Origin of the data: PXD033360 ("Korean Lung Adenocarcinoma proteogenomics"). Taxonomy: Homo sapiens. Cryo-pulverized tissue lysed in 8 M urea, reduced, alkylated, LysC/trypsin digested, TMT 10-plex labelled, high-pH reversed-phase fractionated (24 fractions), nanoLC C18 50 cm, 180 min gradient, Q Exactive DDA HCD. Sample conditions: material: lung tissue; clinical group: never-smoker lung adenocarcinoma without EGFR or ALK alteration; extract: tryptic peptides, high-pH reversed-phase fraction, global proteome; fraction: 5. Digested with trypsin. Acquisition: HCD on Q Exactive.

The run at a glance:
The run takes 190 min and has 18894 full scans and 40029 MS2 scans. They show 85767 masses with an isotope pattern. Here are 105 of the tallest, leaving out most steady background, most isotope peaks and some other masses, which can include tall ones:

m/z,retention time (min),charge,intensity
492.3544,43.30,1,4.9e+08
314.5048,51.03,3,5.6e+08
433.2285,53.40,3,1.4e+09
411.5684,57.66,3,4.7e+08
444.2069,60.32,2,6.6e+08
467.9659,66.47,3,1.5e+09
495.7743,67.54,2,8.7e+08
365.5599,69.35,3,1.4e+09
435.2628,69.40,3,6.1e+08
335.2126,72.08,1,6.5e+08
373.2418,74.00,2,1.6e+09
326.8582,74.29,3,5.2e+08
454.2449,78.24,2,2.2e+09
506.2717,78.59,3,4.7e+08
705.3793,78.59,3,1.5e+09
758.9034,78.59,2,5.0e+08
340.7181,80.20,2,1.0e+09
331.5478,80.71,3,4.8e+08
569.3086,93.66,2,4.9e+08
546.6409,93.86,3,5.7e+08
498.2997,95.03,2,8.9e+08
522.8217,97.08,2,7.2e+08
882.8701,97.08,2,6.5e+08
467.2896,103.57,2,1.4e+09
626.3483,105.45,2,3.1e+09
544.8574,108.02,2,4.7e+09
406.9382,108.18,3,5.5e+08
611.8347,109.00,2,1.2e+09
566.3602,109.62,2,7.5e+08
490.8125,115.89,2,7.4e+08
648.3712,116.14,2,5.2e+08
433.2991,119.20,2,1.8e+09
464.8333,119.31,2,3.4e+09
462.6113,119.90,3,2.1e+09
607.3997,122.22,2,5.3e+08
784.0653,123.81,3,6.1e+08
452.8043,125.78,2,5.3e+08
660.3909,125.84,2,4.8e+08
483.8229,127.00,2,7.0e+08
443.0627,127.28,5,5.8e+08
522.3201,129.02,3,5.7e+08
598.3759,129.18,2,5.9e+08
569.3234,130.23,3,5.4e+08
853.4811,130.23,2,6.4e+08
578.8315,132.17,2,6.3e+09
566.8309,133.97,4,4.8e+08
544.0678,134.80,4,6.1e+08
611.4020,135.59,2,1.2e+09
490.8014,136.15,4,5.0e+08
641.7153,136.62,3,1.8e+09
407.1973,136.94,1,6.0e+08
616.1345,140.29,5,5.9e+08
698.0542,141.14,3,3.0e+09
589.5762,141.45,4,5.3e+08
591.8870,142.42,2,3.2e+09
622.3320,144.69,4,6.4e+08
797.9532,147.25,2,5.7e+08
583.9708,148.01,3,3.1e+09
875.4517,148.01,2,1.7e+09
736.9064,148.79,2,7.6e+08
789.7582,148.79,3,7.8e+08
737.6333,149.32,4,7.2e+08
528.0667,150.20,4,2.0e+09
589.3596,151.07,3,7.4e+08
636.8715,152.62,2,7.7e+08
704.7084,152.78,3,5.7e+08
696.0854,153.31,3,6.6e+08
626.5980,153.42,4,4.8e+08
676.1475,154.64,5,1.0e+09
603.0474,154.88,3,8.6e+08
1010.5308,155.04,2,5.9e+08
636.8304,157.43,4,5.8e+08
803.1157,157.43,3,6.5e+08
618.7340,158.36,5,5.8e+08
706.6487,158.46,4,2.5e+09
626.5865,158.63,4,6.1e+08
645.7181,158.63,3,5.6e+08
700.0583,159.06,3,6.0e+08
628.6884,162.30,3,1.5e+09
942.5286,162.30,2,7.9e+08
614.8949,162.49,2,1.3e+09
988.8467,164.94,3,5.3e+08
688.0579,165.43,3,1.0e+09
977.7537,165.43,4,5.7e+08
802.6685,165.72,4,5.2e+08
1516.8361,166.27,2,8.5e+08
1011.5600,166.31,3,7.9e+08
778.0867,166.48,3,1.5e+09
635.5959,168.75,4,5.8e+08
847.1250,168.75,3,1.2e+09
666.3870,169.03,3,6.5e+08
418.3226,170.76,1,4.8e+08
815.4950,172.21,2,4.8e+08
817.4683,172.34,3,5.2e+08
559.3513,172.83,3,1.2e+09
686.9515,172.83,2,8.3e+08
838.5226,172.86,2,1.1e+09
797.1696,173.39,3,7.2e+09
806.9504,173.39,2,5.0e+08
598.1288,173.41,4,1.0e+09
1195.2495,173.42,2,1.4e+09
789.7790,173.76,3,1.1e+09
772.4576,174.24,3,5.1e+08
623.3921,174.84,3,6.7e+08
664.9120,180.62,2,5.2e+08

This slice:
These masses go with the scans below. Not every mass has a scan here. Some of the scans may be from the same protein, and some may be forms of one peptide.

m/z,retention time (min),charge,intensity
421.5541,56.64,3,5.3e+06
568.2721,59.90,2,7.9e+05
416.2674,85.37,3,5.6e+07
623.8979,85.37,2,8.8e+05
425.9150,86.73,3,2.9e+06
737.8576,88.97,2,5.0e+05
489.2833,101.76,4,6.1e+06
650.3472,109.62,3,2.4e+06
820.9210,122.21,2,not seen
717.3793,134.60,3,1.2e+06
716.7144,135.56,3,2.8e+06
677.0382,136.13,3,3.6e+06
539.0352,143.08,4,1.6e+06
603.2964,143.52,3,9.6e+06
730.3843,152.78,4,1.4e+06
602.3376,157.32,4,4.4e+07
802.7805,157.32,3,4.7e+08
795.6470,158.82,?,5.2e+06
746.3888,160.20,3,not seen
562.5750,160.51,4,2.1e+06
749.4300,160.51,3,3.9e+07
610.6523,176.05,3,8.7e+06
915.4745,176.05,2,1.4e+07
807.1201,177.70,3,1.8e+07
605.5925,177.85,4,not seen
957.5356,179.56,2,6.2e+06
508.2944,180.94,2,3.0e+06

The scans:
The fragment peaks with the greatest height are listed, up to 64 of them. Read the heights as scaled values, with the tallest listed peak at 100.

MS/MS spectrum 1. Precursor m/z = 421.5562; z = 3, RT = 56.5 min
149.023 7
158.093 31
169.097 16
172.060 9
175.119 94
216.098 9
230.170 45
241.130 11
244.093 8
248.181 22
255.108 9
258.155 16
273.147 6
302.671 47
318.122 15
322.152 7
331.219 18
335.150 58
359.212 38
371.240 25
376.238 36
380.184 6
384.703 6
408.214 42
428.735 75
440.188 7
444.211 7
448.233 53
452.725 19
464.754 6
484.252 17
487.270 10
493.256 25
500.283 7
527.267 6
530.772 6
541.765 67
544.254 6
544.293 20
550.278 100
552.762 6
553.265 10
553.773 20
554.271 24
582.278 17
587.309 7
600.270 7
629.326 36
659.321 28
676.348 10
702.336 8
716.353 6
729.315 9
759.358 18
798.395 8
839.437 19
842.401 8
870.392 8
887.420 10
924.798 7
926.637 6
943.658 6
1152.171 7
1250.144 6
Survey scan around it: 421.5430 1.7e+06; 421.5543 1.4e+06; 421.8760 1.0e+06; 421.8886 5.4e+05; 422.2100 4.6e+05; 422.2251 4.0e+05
Putative peptide: [TMT6plex]-EQGDRIC[Carbamidomethyl]R
Reliability: 90%
Source protein: Coronin-1B (CORO1B, Q9BR76)
What each peak is: y1 = 175.119, y2 = 335.150, y3 = 448.233, y4++ = 302.671, tag ion = 230.170, b5++ = 408.214, b1 = 359.212, y1-NH3 = 158.093, b4 = 659.321, b3 = 544.293, y7++ = 452.725, y6-NH3 = 759.358, a1 = 331.219, y2-NH3 = 318.122, b2 = 487.270, y7-NH3 = 887.420, b5-NH3 = 798.395, y5-NH3 = 702.336, y7-NH3++ = 444.211, y4-NH3 = 587.309, b6++ = 464.754, b3-NH3 = 527.267, y6-NH3++ = 380.184

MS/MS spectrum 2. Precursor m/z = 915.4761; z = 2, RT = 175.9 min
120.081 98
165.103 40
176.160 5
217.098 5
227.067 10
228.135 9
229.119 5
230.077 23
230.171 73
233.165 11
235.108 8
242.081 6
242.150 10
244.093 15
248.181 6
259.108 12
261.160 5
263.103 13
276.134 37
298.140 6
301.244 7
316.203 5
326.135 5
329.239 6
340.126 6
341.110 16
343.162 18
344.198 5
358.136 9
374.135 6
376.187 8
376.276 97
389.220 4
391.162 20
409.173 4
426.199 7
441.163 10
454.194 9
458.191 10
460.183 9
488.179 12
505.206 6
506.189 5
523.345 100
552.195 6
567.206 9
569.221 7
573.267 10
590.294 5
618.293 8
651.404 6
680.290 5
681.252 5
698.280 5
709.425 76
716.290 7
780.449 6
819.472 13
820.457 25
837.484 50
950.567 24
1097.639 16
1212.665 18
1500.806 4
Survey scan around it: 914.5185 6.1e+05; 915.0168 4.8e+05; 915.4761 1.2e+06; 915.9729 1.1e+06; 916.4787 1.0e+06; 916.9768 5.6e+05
Putative peptide: FQDNLDFIQWFK[TMT6plex]
Reliability: 99%
Source protein: Microtubule-associated protein RP/EB family member 2 (MAPRE2, Q15555)
What each peak is: y2 = 523.345, imm(F) = 120.081, y1 = 376.276, y3 = 709.425, tag ion = 230.171, y4 = 837.484, b2 = 276.134, y4-NH3 = 820.457, y5 = 950.567, DN internal = 230.077, b3 = 391.162, DNL internal = 343.162, y7 = 1212.665, y6 = 1097.639, QD internal = 244.093, DF internal = 263.103, y4-H2O = 819.472, b2-NH3 = 259.108, b4-NH3 = 488.179, FI-CO internal = 233.165, IQ internal = 242.150, DNLD internal = 458.191, NL internal = 228.135, QDN internal = 358.136, b5 = 618.293, LDF internal = 376.187, DF-CO internal = 235.108, b6-NH3 = 716.290, b4 = 505.206, b3-NH3 = 374.135, a5 = 590.294, LD internal = 229.119, FI internal = 261.160, FIQ internal = 389.220

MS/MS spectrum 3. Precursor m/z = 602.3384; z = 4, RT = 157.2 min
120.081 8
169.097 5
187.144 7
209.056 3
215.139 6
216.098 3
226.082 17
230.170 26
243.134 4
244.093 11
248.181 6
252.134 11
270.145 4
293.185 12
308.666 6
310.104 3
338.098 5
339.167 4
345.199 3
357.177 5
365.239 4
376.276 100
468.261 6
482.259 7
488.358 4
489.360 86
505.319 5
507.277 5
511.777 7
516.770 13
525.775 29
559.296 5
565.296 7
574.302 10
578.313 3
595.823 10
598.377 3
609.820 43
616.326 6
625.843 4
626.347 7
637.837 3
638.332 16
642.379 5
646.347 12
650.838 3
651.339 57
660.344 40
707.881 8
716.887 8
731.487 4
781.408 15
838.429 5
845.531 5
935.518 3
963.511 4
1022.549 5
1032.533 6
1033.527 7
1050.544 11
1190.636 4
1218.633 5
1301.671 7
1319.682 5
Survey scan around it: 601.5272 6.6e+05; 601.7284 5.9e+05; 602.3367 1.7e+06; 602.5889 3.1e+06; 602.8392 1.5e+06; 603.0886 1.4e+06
Putative peptide: [TMT6plex]-DRDVTFSPATIENELIK[TMT6plex]
Reliability: 99%
Source protein: Mesencephalic astrocyte-derived neurotrophic factor (MANF, P55145)
What each peak is: y1 = 376.276, y2 = 489.360, b10-H2O++ = 651.339, b9++ = 609.820, b10++ = 660.344, b7++ = 525.775, tag ion = 230.170, EN-H2O internal = 226.082, b12++ = 781.408, b7-H2O++ = 516.770, b7 = 1050.544, EN internal = 244.093, PAT-H2O internal = 252.134, b8++ = 574.302, imm(F) = 120.081, b11-H2O++ = 707.881, b11++ = 716.887, b8-H2O++ = 565.296, b10-H2O = 1301.671, b7-H2O 13C = 1033.527, TI-CO internal = 187.144, b6++ = 482.259, b3++ = 308.666, b7-H2O = 1032.533, b3 = 616.326, TI internal = 215.139, b13++ = 838.429, y5 = 845.531, b10 = 1319.682, a7 = 1022.549, PA internal = 169.097, IEN internal = 357.177, b9 = 1218.633, y4 = 731.487, IE internal = 243.134, PAT internal = 270.145, b6 = 963.511, IEN-H2O internal = 339.167, a9 = 1190.636, b1 = 345.199, a6 = 935.518, EN-CO internal = 216.098

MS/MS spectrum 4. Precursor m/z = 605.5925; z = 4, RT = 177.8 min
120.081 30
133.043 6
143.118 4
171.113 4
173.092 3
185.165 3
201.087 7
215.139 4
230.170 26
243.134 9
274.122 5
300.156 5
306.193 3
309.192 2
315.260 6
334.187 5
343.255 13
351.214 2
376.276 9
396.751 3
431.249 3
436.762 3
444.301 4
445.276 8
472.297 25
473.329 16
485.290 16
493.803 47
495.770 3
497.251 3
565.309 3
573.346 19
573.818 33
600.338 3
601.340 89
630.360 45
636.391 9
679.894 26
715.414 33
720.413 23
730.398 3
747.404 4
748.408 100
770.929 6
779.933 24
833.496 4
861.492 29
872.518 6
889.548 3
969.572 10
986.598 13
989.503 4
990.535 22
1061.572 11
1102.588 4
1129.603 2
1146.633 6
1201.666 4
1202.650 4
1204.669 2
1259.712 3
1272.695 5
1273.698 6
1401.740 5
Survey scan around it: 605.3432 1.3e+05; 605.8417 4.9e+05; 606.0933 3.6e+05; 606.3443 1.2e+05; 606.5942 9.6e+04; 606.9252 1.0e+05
Putative peptide: [TMT6plex]-IEEFLEAVLC[Carbamidomethyl]PPRYPK[TMT6plex]
Reliability: 99%
Source protein: Chloride intracellular channel protein 1 (CLIC1, O00299)
What each peak is: b4 = 748.408, b3 = 601.340, y6++ = 493.803, y8++ = 630.360, y7++ = 573.818, y10++ = 715.414, imm(F) = 120.081, b5 = 861.492, tag ion = 230.170, y9++ = 679.894, b2 = 472.297, y11++ = 779.933, a4 = 720.413, b6 = 990.535, a3 = 573.346, y2 = 473.329, y6-NH3++ = 485.290, b1 = 343.255, y6 = 986.598, b7 = 1061.572, y6-NH3 = 969.572, y1 = 376.276, LE internal = 243.134, y3 = 636.391, y5++ = 445.276, EA internal = 201.087, y7 = 1146.633, a1 = 315.260, y11-H2O++ = 770.929, y5-NH3 = 872.518, imm(C(cam)) = 133.043, LC[Carbamidomethyl] internal = 274.122, EAV internal = 300.156, AV internal = 171.113, a5 = 833.496, a2 = 444.301, LE-CO internal = 215.139, AV-CO internal = 143.118, y5-NH3++ = 436.762, EA-CO internal = 173.092, y7-NH3++ = 565.309, y5 = 889.548, b4-H2O = 730.398, y4++ = 396.751, y8 = 1259.712, y7-NH3 = 1129.603, PPR internal = 351.214

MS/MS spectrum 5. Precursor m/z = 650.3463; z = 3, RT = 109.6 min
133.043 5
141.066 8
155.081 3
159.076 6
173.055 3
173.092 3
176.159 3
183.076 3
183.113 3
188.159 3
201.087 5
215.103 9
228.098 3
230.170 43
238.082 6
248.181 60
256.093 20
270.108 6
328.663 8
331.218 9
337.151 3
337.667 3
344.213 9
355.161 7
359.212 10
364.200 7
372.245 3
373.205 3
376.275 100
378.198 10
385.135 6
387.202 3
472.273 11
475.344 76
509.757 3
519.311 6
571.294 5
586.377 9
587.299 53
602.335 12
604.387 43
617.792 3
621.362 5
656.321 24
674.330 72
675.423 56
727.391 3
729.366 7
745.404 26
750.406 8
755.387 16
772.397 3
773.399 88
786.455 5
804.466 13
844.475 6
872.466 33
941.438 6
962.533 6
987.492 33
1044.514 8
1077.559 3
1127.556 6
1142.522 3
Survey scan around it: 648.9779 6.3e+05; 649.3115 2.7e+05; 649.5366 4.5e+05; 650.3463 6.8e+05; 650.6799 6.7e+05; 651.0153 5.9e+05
Putative peptide: [TMT6plex]-NQDSVVN[Deamidated]GTEAEVK[TMT6plex]
Reliability: 99%
Source protein: Striatin (STRN, O43815)
What each peak is: y1 = 376.275, b5 = 773.399, y2 = 475.344, b4 = 674.330, y4 = 675.423, b3 = 587.299, y3 = 604.387, tag ion = 230.170, b7 = 987.492, b6 = 872.466, a5 = 745.404, b4-H2O = 656.321, b5-H2O = 755.387, y5 = 804.466, b2 = 472.273, y3-H2O = 586.377, b1 = 344.213, VN[Deamidated] internal = 215.103, b8 = 1044.514, GT-H2O internal = 141.066, b9-H2O = 1127.556, GT internal = 159.076, y7 = 962.533, a6 = 844.475, EA internal = 201.087, y5-H2O = 786.455, EA-H2O internal = 183.076, y8 = 1077.559, EA-CO internal = 173.092, N[Deamidated]G internal = 173.055

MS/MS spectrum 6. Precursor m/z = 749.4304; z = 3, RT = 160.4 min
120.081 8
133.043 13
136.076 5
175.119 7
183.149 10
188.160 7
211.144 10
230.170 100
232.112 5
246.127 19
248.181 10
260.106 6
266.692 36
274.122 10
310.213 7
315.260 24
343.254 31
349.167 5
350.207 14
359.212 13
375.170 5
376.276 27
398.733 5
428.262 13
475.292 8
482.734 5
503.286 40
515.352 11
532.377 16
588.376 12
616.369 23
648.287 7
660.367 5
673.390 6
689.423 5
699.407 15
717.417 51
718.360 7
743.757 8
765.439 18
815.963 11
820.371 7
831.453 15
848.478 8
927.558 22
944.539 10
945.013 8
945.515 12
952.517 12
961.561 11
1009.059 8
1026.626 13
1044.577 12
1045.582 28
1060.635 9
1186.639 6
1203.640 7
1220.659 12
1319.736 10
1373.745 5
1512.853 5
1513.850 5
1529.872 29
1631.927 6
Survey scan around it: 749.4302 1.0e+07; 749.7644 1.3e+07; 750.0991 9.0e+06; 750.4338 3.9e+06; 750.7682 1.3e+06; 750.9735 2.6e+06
Putative peptide: [TMT6plex]-LC[Carbamidomethyl]ITPLVC[Carbamidomethyl]VLNSDRK[TMT6plex]
Reliability: 99%
Source protein: Schlafen family member 5 (SLFN5, Q08AF3)
What each peak is: tag ion = 230.170, b4 = 717.417, b2 = 503.286, y2++ = 266.692, b1 = 343.254, y11 = 1529.872, y1 = 376.276, a1 = 315.260, b3 = 616.369, b6 = 927.558, C[Carbamidomethyl]I-CO internal = 246.127, y11++ = 765.439, y2 = 532.377, b4-H2O = 699.407, y5-NH3 = 831.453, imm(C(cam)) = 133.043, y4-NH3++ = 359.212, b7 = 1026.626, y8 = 1220.659, a3 = 588.376, y14++ = 952.517, y2-NH3 = 515.352, y6 = 961.561, y12++ = 815.963, C[Carbamidomethyl]I internal = 274.122, PL-CO internal = 183.149, PL internal = 211.144, y9 = 1319.736, y6-NH3 = 944.539, y7 = 1060.635, a2 = 475.292, y5 = 848.478, prec-NH3+++ = 743.757, y8-NH3 = 1203.640, PLV internal = 310.213, b8 = 1186.639, VC[Carbamidomethyl] internal = 260.106, VC[Carbamidomethyl]-CO internal = 232.112, a4 = 689.423, y9++ = 660.367, b11 13C = 1513.850, C[Carbamidomethyl]IT internal = 375.170, b11 = 1512.853

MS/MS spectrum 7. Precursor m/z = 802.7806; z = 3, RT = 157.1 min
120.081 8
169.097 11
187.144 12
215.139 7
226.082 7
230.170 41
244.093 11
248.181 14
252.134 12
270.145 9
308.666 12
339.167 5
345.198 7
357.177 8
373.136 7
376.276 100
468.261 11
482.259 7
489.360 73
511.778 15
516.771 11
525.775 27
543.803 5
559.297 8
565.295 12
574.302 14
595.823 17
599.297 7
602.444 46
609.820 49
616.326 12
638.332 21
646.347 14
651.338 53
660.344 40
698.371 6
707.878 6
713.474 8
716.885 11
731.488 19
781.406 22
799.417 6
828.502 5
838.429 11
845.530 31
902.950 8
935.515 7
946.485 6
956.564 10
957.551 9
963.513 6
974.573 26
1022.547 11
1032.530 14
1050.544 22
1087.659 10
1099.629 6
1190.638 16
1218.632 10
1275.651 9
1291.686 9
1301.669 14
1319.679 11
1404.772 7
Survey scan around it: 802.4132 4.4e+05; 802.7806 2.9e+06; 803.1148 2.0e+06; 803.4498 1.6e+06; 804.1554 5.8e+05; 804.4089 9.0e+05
Same neutral mass as scan 3, at another charge and at about the same time. Recurring here: scan 3's b10++, b11++, b12++, b13++, y1, y2, y4 and y5.
Putative peptide: [TMT6plex]-DRDVTFSPATIENELIK[TMT6plex]
Reliability: 99%
Source protein: Mesencephalic astrocyte-derived neurotrophic factor (MANF, P55145)
What each peak is: y1 = 376.276, y2 = 489.360, b10-H2O++ = 651.338, b9++ = 609.820, y3 = 602.444, tag ion = 230.170, b10++ = 660.344, y5 = 845.530, b7++ = 525.775, y6 = 974.573, b12++ = 781.406, b7 = 1050.544, y4 = 731.488, a9 = 1190.638, b10-H2O = 1301.669, b8++ = 574.302, b7-H2O = 1032.530, b8-H2O++ = 565.295, b3++ = 308.666, b3 = 616.326, PAT-H2O internal = 252.134, TI-CO internal = 187.144, b10 = 1319.679, a7 = 1022.547, b7-H2O++ = 516.771, b13++ = 838.429, EN internal = 244.093, PA internal = 169.097, b11++ = 716.885, y6-H2O = 956.564, b9 = 1218.632, y7 = 1087.659, PAT internal = 270.145, a10 = 1291.686, y6-NH3 = 957.551, imm(F) = 120.081, b14++ = 902.950, y4-H2O = 713.474, IEN internal = 357.177, b1 = 345.198, a6 = 935.515, TI internal = 215.139, b6++ = 482.259, b3-NH3 = 599.297, EN-H2O internal = 226.082, ENE internal = 373.136, b6 = 963.513, b11-H2O++ = 707.878, b5-NH3 = 799.417, b6-NH3 = 946.485, b4-NH3 = 698.371, IEN-H2O internal = 339.167, y5-NH3 = 828.502

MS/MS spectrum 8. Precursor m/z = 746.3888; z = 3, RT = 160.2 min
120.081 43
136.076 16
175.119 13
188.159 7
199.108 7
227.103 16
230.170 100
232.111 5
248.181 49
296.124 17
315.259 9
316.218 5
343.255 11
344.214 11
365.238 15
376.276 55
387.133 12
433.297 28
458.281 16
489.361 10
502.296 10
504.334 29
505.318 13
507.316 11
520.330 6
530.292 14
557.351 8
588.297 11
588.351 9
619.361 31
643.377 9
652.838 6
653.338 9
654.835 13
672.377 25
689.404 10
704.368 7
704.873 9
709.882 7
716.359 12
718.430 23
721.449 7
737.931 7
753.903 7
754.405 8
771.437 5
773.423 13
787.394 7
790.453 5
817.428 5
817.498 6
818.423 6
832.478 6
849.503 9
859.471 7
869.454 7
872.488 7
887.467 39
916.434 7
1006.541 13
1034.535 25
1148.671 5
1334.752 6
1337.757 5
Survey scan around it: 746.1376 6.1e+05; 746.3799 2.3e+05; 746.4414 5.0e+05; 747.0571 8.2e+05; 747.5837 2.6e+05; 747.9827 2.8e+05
Putative peptide: [TMT6plex]-IDVDTNFPEC[Carbamidomethyl]VVDAGK[TMT6plex]
Reliability: 99%
Source protein: Schlafen family member 5 (SLFN5, Q08AF3)
What each peak is: tag ion = 230.170, y1 = 376.276, imm(F) = 120.081, b6 = 887.467, y4 = 619.361, y3 = 504.334, y2 = 433.297, b4 = 672.377, b7 = 1034.535, y5 = 718.430, b2 = 458.281, a7 = 1006.541, b5 = 773.423, PEC[Carbamidomethyl] internal = 387.133, b1 = 343.255, a1 = 315.259, b3 = 557.351, a6 = 859.471, b6-H2O = 869.454, y6 = 817.498

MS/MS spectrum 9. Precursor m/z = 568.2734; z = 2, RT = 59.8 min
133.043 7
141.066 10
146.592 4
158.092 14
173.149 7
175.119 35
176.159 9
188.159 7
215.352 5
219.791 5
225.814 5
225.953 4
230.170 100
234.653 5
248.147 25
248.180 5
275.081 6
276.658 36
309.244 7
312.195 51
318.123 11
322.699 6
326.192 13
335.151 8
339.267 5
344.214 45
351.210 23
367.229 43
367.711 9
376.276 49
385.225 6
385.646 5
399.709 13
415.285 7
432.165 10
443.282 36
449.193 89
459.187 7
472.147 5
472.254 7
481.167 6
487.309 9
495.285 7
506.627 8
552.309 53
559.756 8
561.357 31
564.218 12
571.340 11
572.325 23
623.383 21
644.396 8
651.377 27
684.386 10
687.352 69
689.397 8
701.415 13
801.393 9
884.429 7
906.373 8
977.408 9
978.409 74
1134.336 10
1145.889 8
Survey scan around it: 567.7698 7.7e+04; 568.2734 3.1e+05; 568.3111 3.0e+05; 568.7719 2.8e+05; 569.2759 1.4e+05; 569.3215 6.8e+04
Putative peptide: [TMT6plex]-NVEDNC[Carbamidomethyl]R
Reliability: 99%
Source protein: Thrombospondin-3 (THBS3, P49746)
What each peak is: tag ion = 230.170, y3 = 449.193, b4 = 687.352, b1 = 344.214, b2 = 443.282, y1 = 175.119, b3 = 572.325, y1-NH3 = 158.092, y4 = 564.218, y2-NH3 = 318.123, y3-NH3 = 432.165, b5 = 801.393, prec-NH3++ = 559.756, y2 = 335.151, a2 = 415.285, imm(C(cam)) = 133.043

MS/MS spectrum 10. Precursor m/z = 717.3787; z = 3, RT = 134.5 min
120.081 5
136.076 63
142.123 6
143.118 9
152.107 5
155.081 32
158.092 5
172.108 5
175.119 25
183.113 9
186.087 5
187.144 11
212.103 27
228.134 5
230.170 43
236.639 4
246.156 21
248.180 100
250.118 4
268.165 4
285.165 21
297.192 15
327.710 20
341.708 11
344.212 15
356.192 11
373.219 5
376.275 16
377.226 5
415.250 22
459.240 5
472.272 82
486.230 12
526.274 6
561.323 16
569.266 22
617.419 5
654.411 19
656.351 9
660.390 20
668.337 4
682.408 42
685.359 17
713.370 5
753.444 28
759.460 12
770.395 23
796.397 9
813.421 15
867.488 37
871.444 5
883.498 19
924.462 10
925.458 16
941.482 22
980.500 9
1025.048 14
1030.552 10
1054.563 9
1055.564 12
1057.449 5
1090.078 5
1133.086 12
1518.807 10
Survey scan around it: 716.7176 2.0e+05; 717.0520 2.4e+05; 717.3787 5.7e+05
Putative peptide: [TMT6plex]-NAGPIANYLQQVM[Oxidation]QEAR with an M+2 precursor
Reliability: 98%
Source protein: Schlafen family member 5 (SLFN5, Q08AF3)
What each peak is: b3 = 472.272, imm(Y) = 136.076, tag ion = 230.170, b5 = 682.408, b7 = 867.488, b6 = 753.444, y1 = 175.119, y8-CH4SO = 941.482, b2 = 415.250, y2 = 246.156, a5 = 654.411, y6-CH4SO = 685.359, b1 = 344.212, y7-CH4SO = 813.421, y9-CH4SO 13C = 1055.564, y4-NH3 = 486.230, QQV internal = 356.192, b8 = 1030.552, y9-CH4SO = 1054.563, y1-NH3 = 158.092, GPI internal = 268.165

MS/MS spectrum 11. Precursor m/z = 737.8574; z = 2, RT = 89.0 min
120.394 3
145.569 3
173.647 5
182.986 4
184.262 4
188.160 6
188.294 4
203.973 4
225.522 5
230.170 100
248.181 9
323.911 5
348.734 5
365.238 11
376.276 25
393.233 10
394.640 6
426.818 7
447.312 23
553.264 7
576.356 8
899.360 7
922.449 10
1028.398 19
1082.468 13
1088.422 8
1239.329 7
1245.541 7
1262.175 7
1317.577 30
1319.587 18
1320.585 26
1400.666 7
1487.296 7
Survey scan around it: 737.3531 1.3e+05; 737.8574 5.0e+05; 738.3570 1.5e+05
Putative peptide: [TMT6plex]-YC[Carbamidomethyl]ADC[Carbamidomethyl]EAK[TMT6plex]
Reliability: 99%
Source protein: Stromal membrane-associated protein 1 (SMAP1, Q8IYB5)
What each peak is: tag ion = 230.170, y1 = 376.276, y2 = 447.312, b6 = 1028.398, a1 = 365.238, y6 = 922.449, b1 = 393.233, y3 = 576.356, b2 = 553.264, b5 = 899.360

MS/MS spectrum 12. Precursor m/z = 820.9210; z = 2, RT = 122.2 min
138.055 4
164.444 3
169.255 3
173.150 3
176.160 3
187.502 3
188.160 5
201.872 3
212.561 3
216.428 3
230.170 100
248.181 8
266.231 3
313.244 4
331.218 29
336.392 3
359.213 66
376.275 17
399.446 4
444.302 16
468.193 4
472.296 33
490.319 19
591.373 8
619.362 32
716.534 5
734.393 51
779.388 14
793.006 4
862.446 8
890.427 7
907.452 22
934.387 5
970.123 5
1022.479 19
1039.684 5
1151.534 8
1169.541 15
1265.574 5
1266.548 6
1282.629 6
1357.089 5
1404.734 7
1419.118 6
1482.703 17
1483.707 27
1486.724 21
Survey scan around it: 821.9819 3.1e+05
Putative peptide: [TMT6plex]-ELFDQC[Carbamidomethyl]ENK[TMT6plex]
Reliability: 99%
Source protein: ADP-ribosylation factor-binding protein GGA3 (GGA3, Q9NZ52)
What each peak is: tag ion = 230.170, b1 = 359.213, b4 = 734.393, b2 = 472.296, b3 = 619.362, a1 = 331.218, y5 = 907.452, y2 = 490.319, b6 = 1022.479, y1 = 376.275, a2 = 444.302, y7 = 1169.541, y4 = 779.388, a3 = 591.373, b7 = 1151.534, b5 = 862.446, y5-NH3 = 890.427, y8 = 1282.629, b8 = 1265.574

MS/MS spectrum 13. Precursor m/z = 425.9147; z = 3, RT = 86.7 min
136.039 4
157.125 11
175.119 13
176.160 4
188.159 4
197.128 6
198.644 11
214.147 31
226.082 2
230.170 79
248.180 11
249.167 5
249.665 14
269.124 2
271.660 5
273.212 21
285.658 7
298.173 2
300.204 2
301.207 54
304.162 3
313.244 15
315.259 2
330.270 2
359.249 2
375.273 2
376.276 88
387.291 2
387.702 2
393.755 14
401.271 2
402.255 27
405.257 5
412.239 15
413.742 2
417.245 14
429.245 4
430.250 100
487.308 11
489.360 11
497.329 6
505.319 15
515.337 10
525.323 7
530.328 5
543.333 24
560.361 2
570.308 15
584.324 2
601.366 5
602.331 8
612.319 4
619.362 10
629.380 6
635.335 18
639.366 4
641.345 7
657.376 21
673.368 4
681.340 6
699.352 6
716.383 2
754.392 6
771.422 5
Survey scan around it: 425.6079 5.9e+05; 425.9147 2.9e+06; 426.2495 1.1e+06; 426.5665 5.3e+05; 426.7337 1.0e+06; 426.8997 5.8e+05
Putative peptide: [TMT6plex]-AELNNEK[TMT6plex]
Reliability: 90%
Source protein: AP-2 complex subunit beta (AP2B1, P63010)
What each peak is: b2 = 430.250, y1 = 376.276, tag ion = 230.170, b1 = 301.207, a2 = 402.255, b3 = 543.333, b4 = 657.376, a1 = 273.212, b2-H2O = 412.239, y2 = 505.319, y2-H2O = 487.308, y3 = 619.362, a3 = 515.337, y3-NH3 = 602.331, b3-H2O = 525.323, a4 = 629.380, b5-NH3 = 754.392, b5 = 771.422, b4-H2O = 639.366, y4-NH3 = 716.383, y1-NH3 = 359.249

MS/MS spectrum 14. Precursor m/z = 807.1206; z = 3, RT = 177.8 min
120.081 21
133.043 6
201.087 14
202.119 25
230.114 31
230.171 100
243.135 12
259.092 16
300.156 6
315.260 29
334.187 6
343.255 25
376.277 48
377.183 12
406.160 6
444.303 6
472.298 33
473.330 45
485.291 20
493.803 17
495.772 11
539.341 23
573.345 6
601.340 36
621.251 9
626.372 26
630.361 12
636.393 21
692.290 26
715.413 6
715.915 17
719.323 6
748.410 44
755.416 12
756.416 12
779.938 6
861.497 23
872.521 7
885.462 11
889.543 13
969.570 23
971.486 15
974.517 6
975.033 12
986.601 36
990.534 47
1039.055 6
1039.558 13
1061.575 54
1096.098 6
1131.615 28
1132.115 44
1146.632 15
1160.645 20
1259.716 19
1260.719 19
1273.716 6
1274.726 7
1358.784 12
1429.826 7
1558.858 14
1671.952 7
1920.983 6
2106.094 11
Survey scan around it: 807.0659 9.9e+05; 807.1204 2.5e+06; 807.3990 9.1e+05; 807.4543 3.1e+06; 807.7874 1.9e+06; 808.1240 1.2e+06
The same neutral mass as scan 4, in a different charge state and at about the same time. The peaks in common include that scan's y5, y6, y6++, y7, y8, y8++, y10++ and y11++.
Putative peptide: [TMT6plex]-IEEFLEAVLC[Carbamidomethyl]PPRYPK[TMT6plex]
Reliability: 99%
Source protein: Chloride intracellular channel protein 1 (CLIC1, O00299)
What each peak is: tag ion = 230.171, b7 = 1061.575, y1 = 376.277, b6 = 990.534, y2 = 473.330, b4 = 748.410, b3 = 601.340, y6 = 986.601, b2 = 472.298, a1 = 315.260, b1 = 343.255, y6-NH3 = 969.570, b5 = 861.497, imm(F) = 120.081, y3 = 636.393, b8 = 1160.645, y6-NH3++ = 485.291, y8 13C = 1260.719, y8 = 1259.716, y6++ = 493.803, EE internal = 259.092, y7 = 1146.632, y11 = 1558.858, EA internal = 201.087, y5 = 889.543, y15++ 13C = 1039.558, y9 = 1358.784, LE internal = 243.135, y8++ = 630.361, b9 13C = 1274.726, y10 = 1429.826, y5-NH3 = 872.521, y12 = 1671.952, y10++ = 715.413, EEF internal = 406.160, EAV internal = 300.156, b9 = 1273.716, a3 = 573.345, a2 = 444.303, y11++ = 779.938, imm(C(cam)) = 133.043, y15++ = 1039.055

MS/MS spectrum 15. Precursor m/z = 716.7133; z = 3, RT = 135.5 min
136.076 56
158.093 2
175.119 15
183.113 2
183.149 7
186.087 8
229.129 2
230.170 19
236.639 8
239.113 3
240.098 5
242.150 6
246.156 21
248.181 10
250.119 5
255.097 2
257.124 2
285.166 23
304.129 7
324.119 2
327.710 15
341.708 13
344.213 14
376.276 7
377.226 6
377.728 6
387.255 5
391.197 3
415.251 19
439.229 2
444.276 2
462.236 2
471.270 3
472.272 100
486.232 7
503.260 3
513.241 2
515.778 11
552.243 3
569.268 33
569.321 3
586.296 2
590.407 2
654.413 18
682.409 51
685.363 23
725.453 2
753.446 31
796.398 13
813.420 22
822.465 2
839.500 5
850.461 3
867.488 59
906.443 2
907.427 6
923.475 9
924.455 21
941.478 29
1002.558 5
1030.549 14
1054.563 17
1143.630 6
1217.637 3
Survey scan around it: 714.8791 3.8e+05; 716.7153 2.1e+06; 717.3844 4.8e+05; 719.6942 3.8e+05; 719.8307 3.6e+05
Putative peptide: [TMT6plex]-NAGPIANYLQQVM[Oxidation]QEAR
Reliability: 90%
Source protein: Schlafen family member 5 (SLFN5, Q08AF3)
What each peak is: b3 = 472.272, b7 = 867.488, imm(Y) = 136.076, b5 = 682.409, b6 = 753.446, y8-CH4SO = 941.478, y6-CH4SO = 685.363, y7-CH4SO = 813.420, y2 = 246.156, tag ion = 230.170, b2 = 415.251, a5 = 654.413, y9-CH4SO = 1054.563, y1 = 175.119, b1 = 344.213, b8 = 1030.549, AN internal = 186.087, y4-NH3 = 486.232, LQ internal = 242.150, b9 = 1143.630, a2 = 387.255, a8 = 1002.558, y4 = 503.260, b4 = 569.321, NYL internal = 391.197, b7-NH3 = 850.461, QQ internal = 257.124, y5-CH4SO = 586.296, y1-NH3 = 158.093, IANY internal = 462.236, a6 = 725.453, y2-NH3 = 229.129, a3 = 444.276

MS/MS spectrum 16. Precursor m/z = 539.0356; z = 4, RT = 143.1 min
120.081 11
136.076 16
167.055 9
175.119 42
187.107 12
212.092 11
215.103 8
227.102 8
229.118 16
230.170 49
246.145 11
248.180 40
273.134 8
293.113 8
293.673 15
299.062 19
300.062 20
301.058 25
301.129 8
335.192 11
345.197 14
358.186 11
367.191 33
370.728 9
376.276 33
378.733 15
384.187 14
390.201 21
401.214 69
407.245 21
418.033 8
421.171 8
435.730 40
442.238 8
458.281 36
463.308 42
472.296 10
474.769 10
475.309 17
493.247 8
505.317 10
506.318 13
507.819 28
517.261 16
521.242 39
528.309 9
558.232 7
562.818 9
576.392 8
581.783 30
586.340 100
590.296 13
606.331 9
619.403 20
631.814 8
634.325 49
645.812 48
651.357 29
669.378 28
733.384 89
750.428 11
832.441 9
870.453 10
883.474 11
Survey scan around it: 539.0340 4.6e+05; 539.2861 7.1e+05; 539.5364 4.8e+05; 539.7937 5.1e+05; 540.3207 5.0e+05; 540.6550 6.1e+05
Putative peptide: [TMT6plex]-C[Carbamidomethyl]MLVHYEQLVLHPER
Reliability: 99%
Source protein: Protein-tyrosine sulfotransferase 1 (TPST1, O60507)
What each peak is: y3 = 401.214, b3 = 634.325, tag ion = 230.170, b8++ = 645.812, y1 = 175.119, b5++ = 435.730, b2 = 521.242, b7++ = 581.783, y5 = 651.357, b1 = 390.201, imm(Y) = 136.076, b6++ = 517.261, y3-NH3 = 384.187, y6 = 750.428, b5 = 870.453, a3 = 606.331, YEQ internal = 421.171, a2 = 493.247, HYEQ internal = 558.232

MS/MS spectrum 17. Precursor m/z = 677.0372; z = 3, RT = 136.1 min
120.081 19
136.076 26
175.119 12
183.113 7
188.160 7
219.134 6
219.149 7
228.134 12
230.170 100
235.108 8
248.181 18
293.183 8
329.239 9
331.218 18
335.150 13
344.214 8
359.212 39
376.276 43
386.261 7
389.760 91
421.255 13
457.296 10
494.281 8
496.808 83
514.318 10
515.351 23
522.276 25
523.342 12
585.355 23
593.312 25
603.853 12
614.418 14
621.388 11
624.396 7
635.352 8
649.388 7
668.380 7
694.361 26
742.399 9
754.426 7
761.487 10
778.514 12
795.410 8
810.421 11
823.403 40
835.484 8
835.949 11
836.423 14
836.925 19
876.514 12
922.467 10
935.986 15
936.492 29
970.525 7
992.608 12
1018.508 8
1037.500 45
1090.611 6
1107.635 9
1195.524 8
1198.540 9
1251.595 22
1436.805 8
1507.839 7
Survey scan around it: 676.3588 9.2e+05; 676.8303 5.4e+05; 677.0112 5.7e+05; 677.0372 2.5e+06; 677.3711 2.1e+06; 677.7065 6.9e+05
Putative peptide: [TMT6plex]-EYATEVDVDFVRK[TMT6plex]
Reliability: 99%
Source protein: AP-2 complex subunit beta (AP2B1, P63010) (or a close relative)
What each peak is: tag ion = 230.170, y4++ = 389.760, y6++ = 496.808, b7 = 1037.500, y1 = 376.276, b5 = 823.403, b1 = 359.212, b4 = 694.361, imm(Y) = 136.076, b3 = 593.312, b2 = 522.276, y2-NH3 = 515.351, b9 = 1251.595, imm(F) = 120.081, a1 = 331.218, y3-NH3 = 614.418, y5-NH3 = 876.514, y8++ = 603.853, y4 = 778.514, y6 = 992.608, y12++ = 835.949, y4-NH3 = 761.487, b6 = 922.467, y7 = 1107.635, a5 = 795.410, y10 = 1436.805, YA internal = 235.108, a2 = 494.281, y9++ = 668.380, y11++ = 754.426, y11 = 1507.839, y7-NH3 = 1090.611

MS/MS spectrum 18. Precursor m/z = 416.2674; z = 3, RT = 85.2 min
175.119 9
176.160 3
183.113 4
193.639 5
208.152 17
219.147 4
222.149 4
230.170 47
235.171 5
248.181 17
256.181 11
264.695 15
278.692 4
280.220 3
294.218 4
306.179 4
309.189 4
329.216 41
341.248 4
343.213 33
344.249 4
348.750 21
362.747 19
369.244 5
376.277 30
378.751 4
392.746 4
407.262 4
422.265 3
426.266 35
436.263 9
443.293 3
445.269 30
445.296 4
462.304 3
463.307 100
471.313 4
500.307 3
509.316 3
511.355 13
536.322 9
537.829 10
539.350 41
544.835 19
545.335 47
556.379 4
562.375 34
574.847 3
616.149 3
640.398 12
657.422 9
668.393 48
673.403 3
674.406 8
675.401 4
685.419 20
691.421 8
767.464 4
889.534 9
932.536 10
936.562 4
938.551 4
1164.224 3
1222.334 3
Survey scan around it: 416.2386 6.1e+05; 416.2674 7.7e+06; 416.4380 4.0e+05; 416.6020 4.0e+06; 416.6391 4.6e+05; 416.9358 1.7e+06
Putative peptide: [TMT6plex]-RGLEVSK[TMT6plex]
Reliability: 99%
Source protein: Coronin-1B (CORO1B, Q9BR76)
What each peak is: y2 = 463.307, b4-NH3 = 668.393, tag ion = 230.170, b3-NH3 = 539.350, b2-NH3 = 426.266, y3 = 562.375, b4++ = 343.213, y1 = 376.277, b4 = 685.419, b6++ = 436.263, a4 = 657.422, y4 = 691.421, b1++ = 193.639, b5-NH3 = 767.464, b2++ = 222.149, y2-H2O = 445.296, b5++ = 392.746, b3 = 556.379, b3++ = 278.692, y6-H2O++ = 422.265, b2 = 443.293, y4-H2O = 673.403

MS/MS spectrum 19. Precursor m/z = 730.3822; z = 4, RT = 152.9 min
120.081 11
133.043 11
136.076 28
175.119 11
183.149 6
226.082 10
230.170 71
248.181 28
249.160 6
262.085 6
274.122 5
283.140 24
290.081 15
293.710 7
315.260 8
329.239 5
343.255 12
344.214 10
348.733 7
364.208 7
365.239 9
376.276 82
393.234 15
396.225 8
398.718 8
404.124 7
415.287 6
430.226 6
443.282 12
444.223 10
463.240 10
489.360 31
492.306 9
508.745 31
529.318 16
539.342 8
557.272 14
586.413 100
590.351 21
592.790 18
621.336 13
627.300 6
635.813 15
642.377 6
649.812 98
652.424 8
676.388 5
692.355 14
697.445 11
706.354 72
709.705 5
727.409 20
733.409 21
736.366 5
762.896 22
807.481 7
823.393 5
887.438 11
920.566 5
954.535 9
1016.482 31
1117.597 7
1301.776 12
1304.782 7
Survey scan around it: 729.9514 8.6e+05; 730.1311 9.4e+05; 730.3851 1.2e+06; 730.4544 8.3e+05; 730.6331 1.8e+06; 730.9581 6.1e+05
Putative peptide: [TMT6plex]-NVFHC[Carbamidomethyl]EPANILYIC[Carbamidomethyl]ENQPLK[TMT6plex] with an M+1 precursor
Reliability: 98%
Source protein: Schlafen family member 5 (SLFN5, Q08AF3)
What each peak is: y3 = 586.413, b9++ = 649.812, y1 = 376.276, b10++ = 706.354, tag ion = 230.170, y2 = 489.360, b6 = 1016.482, b6++ = 508.745, imm(Y) = 136.076, PAN internal = 283.140, b11++ = 762.896, b3 = 590.351, b4 = 727.409, b8++ = 592.790, C[Carbamidomethyl]E internal = 290.081, b7++ = 557.272, b2 = 443.282, y4-NH3 = 697.445, b5 = 887.438, imm(F) = 120.081, imm(C(cam)) = 133.043, b5++ = 444.223, b1 = 344.214, PANI internal = 396.225, b4++ = 364.208, C[Carbamidomethyl]EN internal = 404.124, y7 = 1117.597, y3++ = 293.710, a2 = 415.287, C[Carbamidomethyl]E-CO internal = 262.085, IC[Carbamidomethyl] internal = 274.122

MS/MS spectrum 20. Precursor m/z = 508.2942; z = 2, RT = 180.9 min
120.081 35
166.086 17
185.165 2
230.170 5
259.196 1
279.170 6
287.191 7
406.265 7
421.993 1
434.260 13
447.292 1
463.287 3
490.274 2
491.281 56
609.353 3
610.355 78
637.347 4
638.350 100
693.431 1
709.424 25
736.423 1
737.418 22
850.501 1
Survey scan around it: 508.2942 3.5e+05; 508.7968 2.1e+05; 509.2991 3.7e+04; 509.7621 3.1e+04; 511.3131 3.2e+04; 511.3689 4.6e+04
Putative peptide: [TMT6plex]-GFGFVLF
Reliability: 99%
Source protein: Heterogeneous nuclear ribonucleoprotein D0 (HNRNPD, Q14103) (or a close relative)
What each peak is: b4 = 638.350, a4 = 610.355, b3 = 491.281, imm(F) = 120.081, a5 = 709.424, b5 = 737.418, y1 = 166.086, b2 = 434.260, a2 = 406.265, b1 = 287.191, y2 = 279.170, tag ion = 230.170, a3 = 463.287, a1 = 259.196, b6 = 850.501

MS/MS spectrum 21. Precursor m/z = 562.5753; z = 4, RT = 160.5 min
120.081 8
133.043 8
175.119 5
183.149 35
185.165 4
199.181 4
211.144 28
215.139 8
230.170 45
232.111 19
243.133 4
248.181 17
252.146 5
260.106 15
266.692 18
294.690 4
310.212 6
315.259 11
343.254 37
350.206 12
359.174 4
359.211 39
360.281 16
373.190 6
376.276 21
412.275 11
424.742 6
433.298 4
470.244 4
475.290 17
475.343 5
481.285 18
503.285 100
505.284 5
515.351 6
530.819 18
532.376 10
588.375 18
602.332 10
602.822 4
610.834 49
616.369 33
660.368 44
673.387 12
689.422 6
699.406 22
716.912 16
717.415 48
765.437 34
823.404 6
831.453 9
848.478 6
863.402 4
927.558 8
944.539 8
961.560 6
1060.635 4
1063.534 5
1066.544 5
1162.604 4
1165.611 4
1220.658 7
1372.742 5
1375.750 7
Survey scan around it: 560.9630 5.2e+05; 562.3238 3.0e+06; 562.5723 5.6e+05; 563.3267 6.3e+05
Putative peptide: [TMT6plex]-LC[Carbamidomethyl]ITPLVC[Carbamidomethyl]VLNSDRK[TMT6plex] with an M+1 precursor
Reliability: 99%
Source protein: Schlafen family member 5 (SLFN5, Q08AF3)
What each peak is: b2 = 503.285, y8++ = 610.834, b4 = 717.415, tag ion = 230.170, y9++ = 660.368, y4-NH3++ = 359.211, b1 = 343.254, PL-CO internal = 183.149, y11++ = 765.437, b3 = 616.369, PL internal = 211.144, b4-H2O = 699.406, y1 = 376.276, VC[Carbamidomethyl]-CO internal = 232.111, y7++ = 530.819, y2++ = 266.692, a3 = 588.375, y6++ = 481.285, a2 = 475.290, y10++ = 716.912, VC[Carbamidomethyl] internal = 260.106, a1 = 315.259, y2 = 532.376, y5-NH3 = 831.453, b6 = 927.558, y6-NH3 = 944.539, IT internal = 215.139, imm(C(cam)) = 133.043, y8 = 1220.658, a4 = 689.422, y5++ = 424.742, y2-NH3 = 515.351, LVC[Carbamidomethyl] internal = 373.190, y5 = 848.478, PLV internal = 310.212, y6 = 961.560, PLVC[Carbamidomethyl] internal = 470.244, VC[Carbamidomethyl]V internal = 359.174, y7 = 1060.635

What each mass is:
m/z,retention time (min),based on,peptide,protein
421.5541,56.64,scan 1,[TMT6plex]-EQGDRIC[Carbamidomethyl]R,CORO1B
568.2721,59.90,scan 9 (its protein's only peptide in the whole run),[TMT6plex]-NVEDNC[Carbamidomethyl]R,THBS3 (rests on one peptide)
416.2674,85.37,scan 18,[TMT6plex]-RGLEVSK[TMT6plex],CORO1B
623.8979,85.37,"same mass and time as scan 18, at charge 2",[TMT6plex]-RGLEVSK[TMT6plex],CORO1B
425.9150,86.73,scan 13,[TMT6plex]-AELNNEK[TMT6plex],AP2B1
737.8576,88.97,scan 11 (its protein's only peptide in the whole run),[TMT6plex]-YC[Carbamidomethyl]ADC[Carbamidomethyl]EAK[TMT6plex],SMAP1 (rests on one peptide)
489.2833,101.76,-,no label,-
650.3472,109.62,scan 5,[TMT6plex]-NQDSVVN[Deamidated]GTEAEVK[TMT6plex],STRN
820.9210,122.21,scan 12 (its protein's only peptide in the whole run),[TMT6plex]-ELFDQC[Carbamidomethyl]ENK[TMT6plex],GGA3 (rests on one peptide)
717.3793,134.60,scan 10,[TMT6plex]-NAGPIANYLQQVM[Oxidation]QEAR with an M+2 precursor,SLFN5
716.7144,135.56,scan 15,[TMT6plex]-NAGPIANYLQQVM[Oxidation]QEAR,SLFN5
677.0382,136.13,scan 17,[TMT6plex]-EYATEVDVDFVRK[TMT6plex],AP2B1 (or a close relative)
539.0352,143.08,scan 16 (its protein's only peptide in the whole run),[TMT6plex]-C[Carbamidomethyl]MLVHYEQLVLHPER,TPST1 (rests on one peptide)
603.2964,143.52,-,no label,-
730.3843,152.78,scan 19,[TMT6plex]-NVFHC[Carbamidomethyl]EPANILYIC[Carbamidomethyl]ENQPLK[TMT6plex] with an M+1 precursor,SLFN5
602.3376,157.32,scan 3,[TMT6plex]-DRDVTFSPATIENELIK[TMT6plex],MANF
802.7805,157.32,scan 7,[TMT6plex]-DRDVTFSPATIENELIK[TMT6plex],MANF
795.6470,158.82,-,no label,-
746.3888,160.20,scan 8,[TMT6plex]-IDVDTNFPEC[Carbamidomethyl]VVDAGK[TMT6plex],SLFN5
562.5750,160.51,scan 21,[TMT6plex]-LC[Carbamidomethyl]ITPLVC[Carbamidomethyl]VLNSDRK[TMT6plex] with an M+1 precursor,SLFN5
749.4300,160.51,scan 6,[TMT6plex]-LC[Carbamidomethyl]ITPLVC[Carbamidomethyl]VLNSDRK[TMT6plex],SLFN5
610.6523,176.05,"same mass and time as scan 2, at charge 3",FQDNLDFIQWFK[TMT6plex],MAPRE2
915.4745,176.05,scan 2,FQDNLDFIQWFK[TMT6plex],MAPRE2
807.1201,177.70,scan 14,[TMT6plex]-IEEFLEAVLC[Carbamidomethyl]PPRYPK[TMT6plex],CLIC1
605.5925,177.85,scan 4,[TMT6plex]-IEEFLEAVLC[Carbamidomethyl]PPRYPK[TMT6plex],CLIC1
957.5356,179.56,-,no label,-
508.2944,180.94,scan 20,[TMT6plex]-GFGFVLF,HNRNPD (or a close relative)

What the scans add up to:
- Scans 1 and 18: 2 peptides of Coronin-1B (CORO1B, Q9BR76). These scans cover residues 325-331 and 469-476 of its 489 residues.
- Scans 6, 8, 10, 15, 19 and 21: 4 peptides of Schlafen family member 5 (SLFN5, Q08AF3). These scans cover residues 5-20, 488-502, 597-616 and 714-730 of its 891 residues.
- Scans 13 and 17: 2 peptides of AP-2 complex subunit beta (AP2B1, P63010). These scans cover residues 20-26 and 360-372 of its 937 residues. 1 of the peptides could also come from a close relative.